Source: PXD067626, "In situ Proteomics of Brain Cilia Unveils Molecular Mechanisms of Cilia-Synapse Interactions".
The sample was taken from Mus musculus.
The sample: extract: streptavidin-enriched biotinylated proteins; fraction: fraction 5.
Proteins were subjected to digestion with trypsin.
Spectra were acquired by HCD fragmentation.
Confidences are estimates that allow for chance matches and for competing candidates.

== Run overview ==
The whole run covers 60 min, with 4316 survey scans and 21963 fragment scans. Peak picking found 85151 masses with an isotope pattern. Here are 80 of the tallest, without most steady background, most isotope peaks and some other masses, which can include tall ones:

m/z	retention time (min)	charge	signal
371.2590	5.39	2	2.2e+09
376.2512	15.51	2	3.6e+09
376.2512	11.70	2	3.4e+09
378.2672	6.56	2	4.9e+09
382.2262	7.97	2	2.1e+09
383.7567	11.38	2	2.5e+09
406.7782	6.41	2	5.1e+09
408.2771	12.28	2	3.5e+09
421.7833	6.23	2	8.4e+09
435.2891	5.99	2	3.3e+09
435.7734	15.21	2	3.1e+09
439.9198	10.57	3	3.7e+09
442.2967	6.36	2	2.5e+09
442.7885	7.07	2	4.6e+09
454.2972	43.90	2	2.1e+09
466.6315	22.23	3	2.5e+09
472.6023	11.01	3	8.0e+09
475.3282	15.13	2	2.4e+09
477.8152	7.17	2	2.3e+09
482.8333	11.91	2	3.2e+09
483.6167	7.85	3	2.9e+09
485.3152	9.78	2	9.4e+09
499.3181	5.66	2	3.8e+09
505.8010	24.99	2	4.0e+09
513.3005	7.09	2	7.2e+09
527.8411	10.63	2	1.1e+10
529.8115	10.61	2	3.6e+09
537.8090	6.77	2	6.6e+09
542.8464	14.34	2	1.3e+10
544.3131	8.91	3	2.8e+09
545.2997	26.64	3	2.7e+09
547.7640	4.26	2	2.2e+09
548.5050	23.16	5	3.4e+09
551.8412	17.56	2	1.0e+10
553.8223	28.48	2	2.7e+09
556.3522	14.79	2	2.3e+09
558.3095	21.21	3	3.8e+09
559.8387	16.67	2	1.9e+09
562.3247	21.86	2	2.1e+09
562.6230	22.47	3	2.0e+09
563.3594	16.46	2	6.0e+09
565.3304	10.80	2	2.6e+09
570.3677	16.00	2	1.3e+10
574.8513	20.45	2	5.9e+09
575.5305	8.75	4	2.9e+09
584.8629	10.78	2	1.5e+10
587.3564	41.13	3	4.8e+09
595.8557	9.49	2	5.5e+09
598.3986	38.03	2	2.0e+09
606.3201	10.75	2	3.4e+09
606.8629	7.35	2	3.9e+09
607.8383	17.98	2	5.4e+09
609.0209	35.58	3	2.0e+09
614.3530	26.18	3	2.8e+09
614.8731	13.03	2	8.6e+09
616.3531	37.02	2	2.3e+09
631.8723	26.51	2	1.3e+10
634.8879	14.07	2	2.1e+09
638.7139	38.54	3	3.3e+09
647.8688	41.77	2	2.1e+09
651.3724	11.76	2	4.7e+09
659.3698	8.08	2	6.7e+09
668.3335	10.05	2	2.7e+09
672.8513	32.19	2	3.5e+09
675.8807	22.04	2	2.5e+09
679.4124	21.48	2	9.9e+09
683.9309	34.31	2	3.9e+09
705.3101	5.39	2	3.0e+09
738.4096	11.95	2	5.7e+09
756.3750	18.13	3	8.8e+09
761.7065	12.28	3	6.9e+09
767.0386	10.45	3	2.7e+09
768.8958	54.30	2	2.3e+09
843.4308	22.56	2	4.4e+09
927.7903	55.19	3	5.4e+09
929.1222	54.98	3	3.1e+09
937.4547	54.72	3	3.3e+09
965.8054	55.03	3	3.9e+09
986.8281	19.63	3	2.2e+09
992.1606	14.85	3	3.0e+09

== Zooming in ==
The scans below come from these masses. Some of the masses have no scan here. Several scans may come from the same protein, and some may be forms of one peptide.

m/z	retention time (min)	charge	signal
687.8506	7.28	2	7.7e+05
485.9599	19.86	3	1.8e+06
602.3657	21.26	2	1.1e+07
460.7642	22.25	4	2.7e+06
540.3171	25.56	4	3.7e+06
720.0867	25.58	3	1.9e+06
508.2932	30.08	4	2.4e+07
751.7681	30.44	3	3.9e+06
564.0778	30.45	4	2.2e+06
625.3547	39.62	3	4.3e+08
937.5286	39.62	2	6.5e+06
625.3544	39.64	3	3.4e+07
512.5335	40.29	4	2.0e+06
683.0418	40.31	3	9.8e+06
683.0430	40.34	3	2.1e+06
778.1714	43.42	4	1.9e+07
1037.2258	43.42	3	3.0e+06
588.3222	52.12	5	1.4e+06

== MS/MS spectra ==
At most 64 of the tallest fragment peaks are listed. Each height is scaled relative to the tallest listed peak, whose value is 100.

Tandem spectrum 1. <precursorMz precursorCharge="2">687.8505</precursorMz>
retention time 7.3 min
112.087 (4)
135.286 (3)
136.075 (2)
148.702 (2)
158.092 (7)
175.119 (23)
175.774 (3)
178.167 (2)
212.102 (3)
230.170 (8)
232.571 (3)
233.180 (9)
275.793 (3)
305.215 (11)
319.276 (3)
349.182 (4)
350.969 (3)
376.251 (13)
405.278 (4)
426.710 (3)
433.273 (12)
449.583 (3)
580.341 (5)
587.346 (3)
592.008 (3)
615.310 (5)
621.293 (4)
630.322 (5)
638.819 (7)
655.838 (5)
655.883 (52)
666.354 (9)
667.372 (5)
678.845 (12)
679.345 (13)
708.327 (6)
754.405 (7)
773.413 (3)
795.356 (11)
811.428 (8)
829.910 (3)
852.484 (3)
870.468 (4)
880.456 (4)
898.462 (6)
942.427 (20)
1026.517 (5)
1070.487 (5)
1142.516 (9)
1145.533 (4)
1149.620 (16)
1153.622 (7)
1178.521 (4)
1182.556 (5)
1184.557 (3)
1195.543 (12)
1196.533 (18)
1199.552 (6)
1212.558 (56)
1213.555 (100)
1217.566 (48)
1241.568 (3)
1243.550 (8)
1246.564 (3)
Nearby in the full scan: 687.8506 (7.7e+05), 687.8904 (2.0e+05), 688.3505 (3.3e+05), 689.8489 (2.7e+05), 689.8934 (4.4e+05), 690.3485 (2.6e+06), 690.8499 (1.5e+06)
Peptide call: (+304.21)-QFSSGSQSSR
Match confidence: near certain, 99%
Lower-ranked matches: none in contention
Annotation:
| m/z | ion |
|---|---|
| 175.119 | y1 |
| 942.427 | y9 |
| 679.345 | prec-H2O++ isotope |
| 678.845 | prec-H2O++ |
| 433.273 | b1 |
| 305.215 | intact tag |
| 795.356 | y8 |
| 811.428 | b5 |
| 158.092 | y1-NH3 |
| 754.405 | b4 |
| 898.462 | b6 |
| 708.327 | y7 |
| 667.372 | b3 |
| 1026.517 | b7 |
| 580.341 | b2 |
| 405.278 | a1 |
| 870.468 | a6 |
| 112.087 | immonium R-NH3 |
| 349.182 | y3 |
| 880.456 | b6-H2O |
| 621.293 | y6 |

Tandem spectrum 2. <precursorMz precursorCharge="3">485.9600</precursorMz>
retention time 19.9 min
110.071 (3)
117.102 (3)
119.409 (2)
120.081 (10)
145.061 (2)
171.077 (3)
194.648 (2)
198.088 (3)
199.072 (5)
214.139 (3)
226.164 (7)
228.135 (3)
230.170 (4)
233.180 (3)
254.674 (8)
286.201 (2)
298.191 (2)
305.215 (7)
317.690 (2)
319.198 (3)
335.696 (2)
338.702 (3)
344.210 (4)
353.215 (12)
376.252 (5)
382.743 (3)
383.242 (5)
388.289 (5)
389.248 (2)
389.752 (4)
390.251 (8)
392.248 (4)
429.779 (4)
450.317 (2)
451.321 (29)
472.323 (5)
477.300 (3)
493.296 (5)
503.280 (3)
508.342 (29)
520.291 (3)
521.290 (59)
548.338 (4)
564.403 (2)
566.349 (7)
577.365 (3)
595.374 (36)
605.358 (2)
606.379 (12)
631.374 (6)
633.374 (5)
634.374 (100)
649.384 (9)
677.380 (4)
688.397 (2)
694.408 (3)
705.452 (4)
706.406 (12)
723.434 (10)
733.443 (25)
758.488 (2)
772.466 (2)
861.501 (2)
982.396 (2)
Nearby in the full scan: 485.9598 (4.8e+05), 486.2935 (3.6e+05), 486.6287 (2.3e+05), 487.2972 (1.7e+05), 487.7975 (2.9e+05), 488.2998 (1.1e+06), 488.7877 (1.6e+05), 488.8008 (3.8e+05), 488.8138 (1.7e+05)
Peptide call: (+304.21)-SELVQSGK(+304.21)
Match confidence: near certain, 99%
Lower-ranked matches: none in contention
Annotation:
| m/z | ion |
|---|---|
| 634.374 | b3 |
| 521.290 | b2 |
| 595.374 | y3 |
| 451.321 | y1 |
| 508.342 | y2 |
| 733.443 | b4 |
| 353.215 | y4-H2O++ |
| 606.379 | a3 |
| 706.406 | y4-NH3 |
| 723.434 | y4 |
| 254.674 | y2++ |
| 305.215 | intact tag |
| 226.164 | y1++ |
| 493.296 | a2 |
| 705.452 | a4 |
| 392.248 | b1 |
| 503.280 | b2-H2O |
| 228.135 | internal VQ |
| 577.365 | y3-H2O |
| 145.061 | internal SG |
| 861.501 | b5 |
| 298.191 | y3++ |

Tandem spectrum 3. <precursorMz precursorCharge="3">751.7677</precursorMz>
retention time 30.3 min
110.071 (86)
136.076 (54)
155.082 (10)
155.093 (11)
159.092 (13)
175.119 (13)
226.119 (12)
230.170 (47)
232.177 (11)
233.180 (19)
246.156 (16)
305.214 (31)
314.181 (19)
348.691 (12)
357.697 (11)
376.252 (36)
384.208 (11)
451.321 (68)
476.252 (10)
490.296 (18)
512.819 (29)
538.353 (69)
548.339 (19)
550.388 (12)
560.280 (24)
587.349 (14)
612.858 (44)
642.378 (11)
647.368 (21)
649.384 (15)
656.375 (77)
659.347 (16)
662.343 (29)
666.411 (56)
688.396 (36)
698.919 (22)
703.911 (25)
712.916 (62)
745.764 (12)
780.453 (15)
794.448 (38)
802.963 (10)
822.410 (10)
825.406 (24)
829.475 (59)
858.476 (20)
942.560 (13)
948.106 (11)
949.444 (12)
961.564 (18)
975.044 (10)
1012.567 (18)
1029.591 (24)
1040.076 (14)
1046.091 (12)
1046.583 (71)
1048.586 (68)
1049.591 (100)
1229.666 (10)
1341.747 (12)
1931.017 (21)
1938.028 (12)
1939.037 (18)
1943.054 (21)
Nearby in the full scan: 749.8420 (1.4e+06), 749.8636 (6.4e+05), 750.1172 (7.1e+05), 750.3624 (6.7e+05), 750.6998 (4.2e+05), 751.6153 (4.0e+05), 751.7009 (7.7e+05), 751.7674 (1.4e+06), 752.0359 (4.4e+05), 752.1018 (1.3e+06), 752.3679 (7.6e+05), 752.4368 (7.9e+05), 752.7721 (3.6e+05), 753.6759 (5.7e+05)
Peptide call: (+304.21)-SK(+304.21)AEAESLYQSK(+304.21)
Match confidence: near certain, 99%
Lower-ranked matches: none in contention
Annotation:
| m/z | ion |
|---|---|
| 656.375 | b7++ |
| 538.353 | y2 |
| 451.321 | y1 |
| 712.916 | b8++ |
| 829.475 | y4 |
| 666.411 | y3 |
| 136.076 | immonium Y |
| 612.858 | b6++ |
| 794.448 | b9++ |
| 305.214 | intact tag |
| 512.819 | b4++ |
| 703.911 | b8-H2O++ |
| 1029.591 | y6 |
| 647.368 | b7-H2O++ |
| 858.476 | b10++ |
| 548.339 | b5++ |
| 1012.567 | y6-NH3 |
| 649.384 | y3-NH3 |
| 942.560 | y5 |
| 745.764 | prec-H2O+++ |
| 1229.666 | y8 |

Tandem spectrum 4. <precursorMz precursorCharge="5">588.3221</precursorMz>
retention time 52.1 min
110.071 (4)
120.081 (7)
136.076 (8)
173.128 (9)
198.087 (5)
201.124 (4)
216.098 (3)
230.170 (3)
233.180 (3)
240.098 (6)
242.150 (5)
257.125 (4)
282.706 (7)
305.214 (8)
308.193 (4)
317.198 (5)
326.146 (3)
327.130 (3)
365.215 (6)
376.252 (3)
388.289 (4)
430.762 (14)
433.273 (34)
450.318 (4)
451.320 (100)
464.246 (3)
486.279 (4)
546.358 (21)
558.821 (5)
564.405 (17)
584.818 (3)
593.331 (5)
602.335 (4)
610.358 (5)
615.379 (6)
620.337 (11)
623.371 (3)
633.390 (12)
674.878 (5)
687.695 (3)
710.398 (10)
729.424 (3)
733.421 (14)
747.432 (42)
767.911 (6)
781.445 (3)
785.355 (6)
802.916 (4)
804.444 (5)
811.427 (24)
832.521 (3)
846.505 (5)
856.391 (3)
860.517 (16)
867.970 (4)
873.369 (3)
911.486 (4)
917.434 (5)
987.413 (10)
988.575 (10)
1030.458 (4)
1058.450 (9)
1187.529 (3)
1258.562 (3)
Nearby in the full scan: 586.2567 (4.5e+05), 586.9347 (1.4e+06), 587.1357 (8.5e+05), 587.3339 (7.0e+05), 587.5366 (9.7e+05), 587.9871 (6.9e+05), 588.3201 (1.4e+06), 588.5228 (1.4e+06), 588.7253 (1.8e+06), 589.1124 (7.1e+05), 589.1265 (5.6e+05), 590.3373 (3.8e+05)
Peptide call: (+304.21)-QISNLQQSISDAEQRGENALK(+304.21)
Match confidence: near certain, 99%
Lower-ranked matches: none in contention
Annotation:
| m/z | ion |
|---|---|
| 451.320 | y1 |
| 747.432 | b4 |
| 433.273 | b1 |
| 811.427 | y12++ |
| 546.358 | b2 |
| 564.405 | y2 |
| 860.517 | b5 |
| 430.762 | y5-H2O++ |
| 633.390 | b3 |
| 988.575 | b6 |
| 710.398 | y10++ |
| 173.128 | internal IS-CO |
| 305.214 | intact tag |
| 282.706 | y2++ |
| 615.379 | b3-H2O |
| 767.911 | y11++ |
| 242.150 | internal LQ |
| 674.878 | y9++ |
| 610.358 | y8++ |
| 198.087 | internal QS-H2O |
| 867.970 | y13++ |
| 257.125 | internal QQ |
| 911.486 | y14++ |
| 802.916 | y12-NH3++ |
| 201.124 | internal IS |
| 729.424 | b4-H2O |
| 216.098 | internal QS |
| 832.521 | a5 |

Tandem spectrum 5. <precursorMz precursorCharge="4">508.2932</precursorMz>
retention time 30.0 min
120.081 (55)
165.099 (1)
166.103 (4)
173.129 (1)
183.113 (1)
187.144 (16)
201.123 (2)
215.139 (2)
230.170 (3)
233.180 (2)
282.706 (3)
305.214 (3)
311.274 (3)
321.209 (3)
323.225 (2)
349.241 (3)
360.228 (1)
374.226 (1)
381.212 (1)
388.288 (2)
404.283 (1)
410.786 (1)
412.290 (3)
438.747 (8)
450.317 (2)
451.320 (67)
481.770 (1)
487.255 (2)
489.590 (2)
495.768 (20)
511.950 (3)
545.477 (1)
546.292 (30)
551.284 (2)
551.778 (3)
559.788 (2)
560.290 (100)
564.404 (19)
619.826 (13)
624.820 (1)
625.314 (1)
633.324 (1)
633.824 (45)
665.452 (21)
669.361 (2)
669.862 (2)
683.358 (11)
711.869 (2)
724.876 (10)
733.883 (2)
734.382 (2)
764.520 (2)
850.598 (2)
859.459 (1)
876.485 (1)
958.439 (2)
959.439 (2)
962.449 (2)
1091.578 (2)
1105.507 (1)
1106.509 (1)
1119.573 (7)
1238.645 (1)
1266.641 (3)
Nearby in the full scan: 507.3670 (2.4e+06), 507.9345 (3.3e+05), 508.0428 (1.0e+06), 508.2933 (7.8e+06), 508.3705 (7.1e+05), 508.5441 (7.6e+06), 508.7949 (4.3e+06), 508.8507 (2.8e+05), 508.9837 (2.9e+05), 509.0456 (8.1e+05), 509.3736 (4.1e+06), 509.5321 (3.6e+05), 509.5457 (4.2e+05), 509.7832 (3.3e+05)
Peptide call: (+304.21)-RTNAENEFVTIK(+304.21)
Match confidence: near certain, 99%
Lower-ranked matches: none in contention
Annotation:
| m/z | ion |
|---|---|
| 560.290 | b7++ |
| 451.320 | y1 |
| 120.081 | immonium F |
| 633.824 | b8++ |
| 665.452 | y3 |
| 495.768 | b6++ |
| 564.404 | y2 |
| 187.144 | internal TI-CO |
| 683.358 | b9++ |
| 724.876 | b10-H2O++ |
| 438.747 | b5++ |
| 1119.573 | b7 |
| 305.214 | intact tag |
| 282.706 | y2++ |
| 551.778 | b7-NH3++ |
| 1266.641 | b8 |
| 669.862 | y9-NH3++ isotope |
| 669.361 | y9-NH3++ |
| 201.123 | internal VT |
| 734.382 | b10++ isotope |
| 215.139 | internal TI |
| 1091.578 | a7 |
| 764.520 | y4 |
| 733.883 | b10++ |
| 487.255 | b6-NH3++ |
| 551.284 | b7-H2O++ |
| 374.226 | b4++ |
| 876.485 | b5 |
| 173.129 | internal VT-CO |
| 624.820 | b8-H2O++ |
| 183.113 | internal VT-H2O |
| 625.314 | b8-NH3++ |
| 1238.645 | a8 |
| 859.459 | b5-NH3 |

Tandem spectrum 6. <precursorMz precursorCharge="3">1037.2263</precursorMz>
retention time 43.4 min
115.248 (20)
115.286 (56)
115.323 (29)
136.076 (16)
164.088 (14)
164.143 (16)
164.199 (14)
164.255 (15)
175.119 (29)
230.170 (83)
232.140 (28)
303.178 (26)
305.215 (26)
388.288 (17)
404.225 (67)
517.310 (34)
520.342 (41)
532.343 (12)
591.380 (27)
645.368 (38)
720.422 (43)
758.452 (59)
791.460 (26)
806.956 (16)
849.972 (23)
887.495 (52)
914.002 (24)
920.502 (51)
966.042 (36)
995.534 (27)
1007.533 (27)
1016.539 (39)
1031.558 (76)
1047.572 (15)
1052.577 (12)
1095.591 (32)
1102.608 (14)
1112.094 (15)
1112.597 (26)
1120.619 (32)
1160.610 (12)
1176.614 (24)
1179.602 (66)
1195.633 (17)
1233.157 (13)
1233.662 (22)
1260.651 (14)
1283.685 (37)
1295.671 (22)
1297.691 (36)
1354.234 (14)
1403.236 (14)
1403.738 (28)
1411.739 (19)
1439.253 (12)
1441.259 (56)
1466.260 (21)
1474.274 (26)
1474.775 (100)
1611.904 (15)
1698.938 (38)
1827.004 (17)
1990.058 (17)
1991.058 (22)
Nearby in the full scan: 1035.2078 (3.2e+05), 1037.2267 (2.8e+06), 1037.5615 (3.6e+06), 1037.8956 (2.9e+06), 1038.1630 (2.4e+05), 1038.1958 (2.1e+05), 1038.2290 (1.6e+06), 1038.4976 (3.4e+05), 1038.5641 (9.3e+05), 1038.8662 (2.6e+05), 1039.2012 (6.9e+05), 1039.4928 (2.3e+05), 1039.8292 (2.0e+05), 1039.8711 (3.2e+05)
Peptide call: SK(+304.21)AEAESLYQSK(+304.21)YEELQITAGR
Match confidence: near certain, 99%
Lower-ranked matches: none in contention
Annotation:
| m/z | ion |
|---|---|
| 1031.558 | prec-NH3+++ |
| 404.225 | y4 |
| 1179.602 | y10 |
| 758.452 | y7 |
| 887.495 | y8 |
| 920.502 | b6 |
| 720.422 | b4 |
| 520.342 | b2 |
| 1016.539 | y9 |
| 1698.938 | y12 |
| 645.368 | y6 |
| 1283.685 | b9 |
| 966.042 | b12++ |
| 517.310 | y5 |
| 1120.619 | b8 |
| 1095.591 | y16++ |
| 175.119 | y1 |
| 232.140 | y2 |
| 591.380 | b3 |
| 1007.533 | b7 |
| 995.534 | y14++ |
| 791.460 | b5 |
| 305.215 | intact tag |
| 303.178 | y3 |
| 1112.597 | b14++ isotope |
| 914.002 | y13++ |
| 1176.614 | b15++ |
| 849.972 | y12++ |
| 1991.058 | y14 isotope |
| 1233.662 | b16++ isotope |
| 1295.671 | y20++ |
| 1411.739 | b10 |
| 1195.633 | y18++ |
| 1827.004 | y13 |
| 1990.058 | y14 |
| 136.076 | immonium Y |
| 1112.094 | b14++ |
| 1611.904 | y11 |
| 1047.572 | b13++ |
| 1102.608 | b8-H2O |
| 1233.157 | b16++ |

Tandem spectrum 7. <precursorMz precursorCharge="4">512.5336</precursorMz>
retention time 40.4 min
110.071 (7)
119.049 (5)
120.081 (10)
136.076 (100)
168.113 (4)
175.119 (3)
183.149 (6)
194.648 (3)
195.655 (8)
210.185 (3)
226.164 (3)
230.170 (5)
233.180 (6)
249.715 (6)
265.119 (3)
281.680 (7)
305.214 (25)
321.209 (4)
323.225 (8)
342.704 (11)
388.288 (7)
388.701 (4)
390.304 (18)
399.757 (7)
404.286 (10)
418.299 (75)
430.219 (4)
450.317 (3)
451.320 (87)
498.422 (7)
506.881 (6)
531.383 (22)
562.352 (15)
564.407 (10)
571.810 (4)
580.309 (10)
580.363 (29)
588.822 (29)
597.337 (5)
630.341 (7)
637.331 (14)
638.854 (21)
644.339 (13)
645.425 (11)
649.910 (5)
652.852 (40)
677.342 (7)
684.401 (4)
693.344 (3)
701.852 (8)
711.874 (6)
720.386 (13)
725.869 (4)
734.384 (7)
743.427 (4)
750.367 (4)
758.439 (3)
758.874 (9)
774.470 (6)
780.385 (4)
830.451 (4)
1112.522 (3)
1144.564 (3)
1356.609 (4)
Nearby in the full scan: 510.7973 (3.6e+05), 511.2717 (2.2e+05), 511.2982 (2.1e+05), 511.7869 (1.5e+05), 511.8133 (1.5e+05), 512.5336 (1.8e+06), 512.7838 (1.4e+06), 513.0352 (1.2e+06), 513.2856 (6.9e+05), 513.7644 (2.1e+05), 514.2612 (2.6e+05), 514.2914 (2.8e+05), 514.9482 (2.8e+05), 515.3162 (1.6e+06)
Peptide call: (+304.21)-ILNEMRDQYEK(+304.21)
Match confidence: near certain, 99%
Lower-ranked matches: none in contention
Annotation:
| m/z | ion |
|---|---|
| 136.076 | immonium Y |
| 451.320 | y1 |
| 418.299 | b1 |
| 652.852 | b8++ |
| 588.822 | b7++ |
| 580.363 | y2 |
| 305.214 | intact tag |
| 531.383 | b2 |
| 390.304 | a1 |
| 562.352 | y2-H2O |
| 637.331 | y7++ |
| 644.339 | b8-NH3++ |
| 645.425 | b3 |
| 580.309 | b7-NH3++ |
| 758.874 | y9++ |
| 701.852 | y8++ |
| 281.680 | y2-H2O++ |
| 734.384 | b9++ |
| 774.470 | b4 |
| 571.810 | y6++ |
| 750.367 | y9-NH3++ |
| 743.427 | y3 |
| 725.869 | b9-NH3++ |
| 226.164 | y1++ |
| 693.344 | y8-NH3++ |

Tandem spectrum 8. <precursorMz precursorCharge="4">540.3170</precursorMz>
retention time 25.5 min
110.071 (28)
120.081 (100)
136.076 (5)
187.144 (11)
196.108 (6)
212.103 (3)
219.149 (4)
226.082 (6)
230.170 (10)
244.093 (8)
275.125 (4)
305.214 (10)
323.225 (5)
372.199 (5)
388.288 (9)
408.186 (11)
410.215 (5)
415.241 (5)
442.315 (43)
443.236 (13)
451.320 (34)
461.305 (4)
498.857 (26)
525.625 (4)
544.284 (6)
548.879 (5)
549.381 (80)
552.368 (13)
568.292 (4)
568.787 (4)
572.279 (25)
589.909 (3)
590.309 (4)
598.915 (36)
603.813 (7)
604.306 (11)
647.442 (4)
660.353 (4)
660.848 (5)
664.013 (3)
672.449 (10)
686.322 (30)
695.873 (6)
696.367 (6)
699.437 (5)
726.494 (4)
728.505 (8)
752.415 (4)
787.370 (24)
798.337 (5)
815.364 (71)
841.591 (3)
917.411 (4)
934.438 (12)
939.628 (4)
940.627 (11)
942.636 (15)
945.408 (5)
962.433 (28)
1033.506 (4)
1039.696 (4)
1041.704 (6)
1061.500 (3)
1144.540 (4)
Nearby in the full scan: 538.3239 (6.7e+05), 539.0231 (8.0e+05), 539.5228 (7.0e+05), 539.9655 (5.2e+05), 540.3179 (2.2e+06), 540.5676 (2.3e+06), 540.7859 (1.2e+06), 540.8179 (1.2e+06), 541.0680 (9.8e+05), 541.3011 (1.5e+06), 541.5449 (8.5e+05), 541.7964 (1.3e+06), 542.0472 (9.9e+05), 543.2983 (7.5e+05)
Peptide call: RTNAENEFVTIK(+304.21)K(+304.21)
Match confidence: near certain, 99%
Lower-ranked matches: none in contention
Annotation:
| m/z | ion |
|---|---|
| 120.081 | immonium F |
| 549.381 | y4++ |
| 815.364 | b7 |
| 442.315 | y2++ |
| 598.915 | y5++ |
| 451.320 | y1 |
| 686.322 | b6 |
| 962.433 | b8 |
| 498.857 | y3++ |
| 572.279 | b5 |
| 787.370 | a7 |
| 443.236 | b4 |
| 934.438 | a8 |
| 408.186 | b7++ |
| 672.449 | y6++ |
| 305.214 | intact tag |
| 244.093 | internal EN |
| 544.284 | a5 |
| 226.082 | internal EN-H2O |
| 945.408 | b8-NH3 |
| 372.199 | b3 |
| 415.241 | a4 |
| 798.337 | b7-NH3 |
| 647.442 | internal TIK(+304.21) |
| 1033.506 | a9 |
| 1144.540 | b10-H2O |
| 589.909 | y5-H2O++ |
| 1061.500 | b9 |

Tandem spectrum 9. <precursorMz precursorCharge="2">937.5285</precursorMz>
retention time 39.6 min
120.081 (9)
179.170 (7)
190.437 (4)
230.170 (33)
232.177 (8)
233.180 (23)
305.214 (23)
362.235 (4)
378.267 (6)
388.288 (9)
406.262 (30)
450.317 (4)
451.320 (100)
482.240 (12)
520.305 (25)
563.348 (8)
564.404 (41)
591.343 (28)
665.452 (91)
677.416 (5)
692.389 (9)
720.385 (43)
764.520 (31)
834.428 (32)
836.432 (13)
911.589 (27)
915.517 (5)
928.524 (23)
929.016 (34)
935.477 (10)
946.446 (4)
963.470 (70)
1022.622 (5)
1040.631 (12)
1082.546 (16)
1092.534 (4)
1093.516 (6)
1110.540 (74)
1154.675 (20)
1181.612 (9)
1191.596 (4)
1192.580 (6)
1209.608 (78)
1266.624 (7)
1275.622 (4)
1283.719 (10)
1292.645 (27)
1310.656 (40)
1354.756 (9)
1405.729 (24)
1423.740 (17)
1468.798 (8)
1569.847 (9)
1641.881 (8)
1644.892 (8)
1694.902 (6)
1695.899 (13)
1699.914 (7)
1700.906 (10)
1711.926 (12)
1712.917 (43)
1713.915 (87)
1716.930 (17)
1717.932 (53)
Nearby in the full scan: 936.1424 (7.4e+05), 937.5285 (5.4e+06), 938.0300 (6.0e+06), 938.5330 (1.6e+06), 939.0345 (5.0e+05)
Relative to scan 5, this peptide measures about 156.10 Da lighter. Recurring here: that scan's y1, y2, y3 and y4. Shifted by that mass: that scan's b5 to 720.385 (b4 here), b7 to 963.470 (b6 here), b8 to 1110.540 (b7 here).
Peptide call: (+304.21)-TNAENEFVTIK(+304.21)
Match confidence: near certain, 99%
Lower-ranked matches: none in contention
Annotation:
| m/z | ion |
|---|---|
| 451.320 | y1 |
| 665.452 | y3 |
| 1209.608 | b8 |
| 1110.540 | b7 |
| 963.470 | b6 |
| 720.385 | b4 |
| 564.404 | y2 |
| 1310.656 | b9 |
| 929.016 | prec-NH3++ |
| 834.428 | b5 |
| 764.520 | y4 |
| 406.262 | b1 |
| 591.343 | b3 |
| 1292.645 | b9-H2O |
| 911.589 | y5 |
| 520.305 | b2 |
| 1405.729 | b10-H2O |
| 305.214 | intact tag |
| 928.524 | prec-H2O++ |
| 1154.675 | y7 |
| 1423.740 | b10 |
| 1082.546 | a7 |
| 1040.631 | y6 |
| 1283.719 | y8 |
| 935.477 | a6 |
| 120.081 | immonium F |
| 1354.756 | y9 |
| 692.389 | a4 |
| 1181.612 | a8 |
| 563.348 | a3 |
| 1468.798 | y10 |
| 1093.516 | b7-NH3 |
| 1192.580 | b8-NH3 |
| 378.267 | a1 |
| 1022.622 | y6-H2O |
| 1092.534 | b7-H2O |
| 1191.596 | b8-H2O |
| 946.446 | b6-NH3 |

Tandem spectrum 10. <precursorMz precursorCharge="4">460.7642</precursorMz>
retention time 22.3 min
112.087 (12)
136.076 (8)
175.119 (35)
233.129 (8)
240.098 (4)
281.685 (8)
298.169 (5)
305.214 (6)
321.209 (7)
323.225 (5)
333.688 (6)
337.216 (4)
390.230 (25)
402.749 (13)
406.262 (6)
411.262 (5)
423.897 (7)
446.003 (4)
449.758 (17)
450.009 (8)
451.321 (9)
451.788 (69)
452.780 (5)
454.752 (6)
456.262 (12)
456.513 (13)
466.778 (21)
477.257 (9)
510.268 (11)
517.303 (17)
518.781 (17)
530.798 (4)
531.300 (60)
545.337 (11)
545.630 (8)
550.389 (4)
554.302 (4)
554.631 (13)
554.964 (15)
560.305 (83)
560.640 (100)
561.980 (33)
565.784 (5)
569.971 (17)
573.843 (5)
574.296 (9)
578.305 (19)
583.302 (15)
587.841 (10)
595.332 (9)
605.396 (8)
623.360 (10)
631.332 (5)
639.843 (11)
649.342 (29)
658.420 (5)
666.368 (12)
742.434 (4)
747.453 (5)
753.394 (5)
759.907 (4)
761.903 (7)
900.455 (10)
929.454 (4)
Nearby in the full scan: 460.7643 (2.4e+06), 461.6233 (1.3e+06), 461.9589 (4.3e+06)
Peptide call: (+304.21)-TRLEQEIATYRR
Match confidence: near certain, 99%
Lower-ranked matches: none in contention
Annotation:
| m/z | ion |
|---|---|
| 531.300 | b6++ |
| 175.119 | y1 |
| 649.342 | y5-NH3 |
| 390.230 | y6++ |
| 466.778 | b5++ |
| 578.305 | y4-NH3 |
| 518.781 | y8++ |
| 583.302 | y9++ |
| 456.513 | prec-H2O++++ isotope |
| 402.749 | b4++ |
| 112.087 | immonium R-NH3 |
| 666.368 | y5 |
| 456.262 | prec-H2O++++ |
| 639.843 | y10++ |
| 545.337 | b2-NH3 |
| 510.268 | y8-NH3++ |
| 587.841 | b7++ |
| 623.360 | b8++ |
| 574.296 | y9-H2O++ |
| 477.257 | y3-NH3 |
| 595.332 | y4 |
| 281.685 | b2++ |
| 136.076 | immonium Y |
| 333.688 | y5++ |
| 305.214 | intact tag |
| 406.262 | b1 |
| 454.752 | y7++ |
| 631.332 | y10-NH3++ |
| 298.169 | y4++ |
| 658.420 | b3-NH3 |

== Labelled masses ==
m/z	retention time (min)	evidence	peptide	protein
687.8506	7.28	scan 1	(+304.21)-QFSSGSQSSR	Krt14 (or a close relative), a contaminant
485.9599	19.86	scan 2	(+304.21)-SELVQSGK(+304.21)	Krt14 (or a close relative), a contaminant
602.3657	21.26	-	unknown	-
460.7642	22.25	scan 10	(+304.21)-TRLEQEIATYRR	Krt14 (or a close relative), a contaminant
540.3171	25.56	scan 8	RTNAENEFVTIK(+304.21)K(+304.21)	KRT1 of Homo sapiens (or a close relative), a contaminant
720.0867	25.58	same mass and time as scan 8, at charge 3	RTNAENEFVTIK(+304.21)K(+304.21)	KRT1 of Homo sapiens (or a close relative), a contaminant
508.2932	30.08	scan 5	(+304.21)-RTNAENEFVTIK(+304.21)	KRT1 of Homo sapiens (or a close relative), a contaminant
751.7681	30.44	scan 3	(+304.21)-SK(+304.21)AEAESLYQSK(+304.21)	KRT1 of Homo sapiens (or a close relative), a contaminant
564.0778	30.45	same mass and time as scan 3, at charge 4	(+304.21)-SK(+304.21)AEAESLYQSK(+304.21)	KRT1 of Homo sapiens (or a close relative), a contaminant
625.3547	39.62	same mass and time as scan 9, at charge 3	(+304.21)-TNAENEFVTIK(+304.21)	KRT1 of Homo sapiens (or a close relative), a contaminant
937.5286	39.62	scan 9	(+304.21)-TNAENEFVTIK(+304.21)	KRT1 of Homo sapiens (or a close relative), a contaminant
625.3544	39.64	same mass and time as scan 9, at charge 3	(+304.21)-TNAENEFVTIK(+304.21)	KRT1 of Homo sapiens (or a close relative), a contaminant
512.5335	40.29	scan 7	(+304.21)-ILNEMRDQYEK(+304.21)	Krt14 (or a close relative), a contaminant
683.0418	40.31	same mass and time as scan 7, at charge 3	(+304.21)-ILNEMRDQYEK(+304.21)	Krt14 (or a close relative), a contaminant
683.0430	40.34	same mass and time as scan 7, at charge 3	(+304.21)-ILNEMRDQYEK(+304.21)	Krt14 (or a close relative), a contaminant
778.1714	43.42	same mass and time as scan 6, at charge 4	SK(+304.21)AEAESLYQSK(+304.21)YEELQITAGR	KRT1 of Homo sapiens (or a close relative), a contaminant
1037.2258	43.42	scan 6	SK(+304.21)AEAESLYQSK(+304.21)YEELQITAGR	KRT1 of Homo sapiens (or a close relative), a contaminant
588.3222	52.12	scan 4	(+304.21)-QISNLQQSISDAEQRGENALK(+304.21)	KRT1 of Homo sapiens (or a close relative), a contaminant

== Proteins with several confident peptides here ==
- Scans 1, 2, 7 and 10: 4 peptides of Keratin, type I cytoskeletal 14 (Krt14, Q61781), a common contaminant. These scans cover residues 289-299, 327-334, 412-423 and 442-451 of its 484 residues. 3 of the peptides could also come from a close relative.
- Scans 3, 4, 5, 6, 8 and 9: 6 peptides of Keratin, type II cytoskeletal 1 (KRT1, P04264, Homo sapiens), a common contaminant. These scans cover residues 277-289, 365-386 and 418-438 of its 644 residues.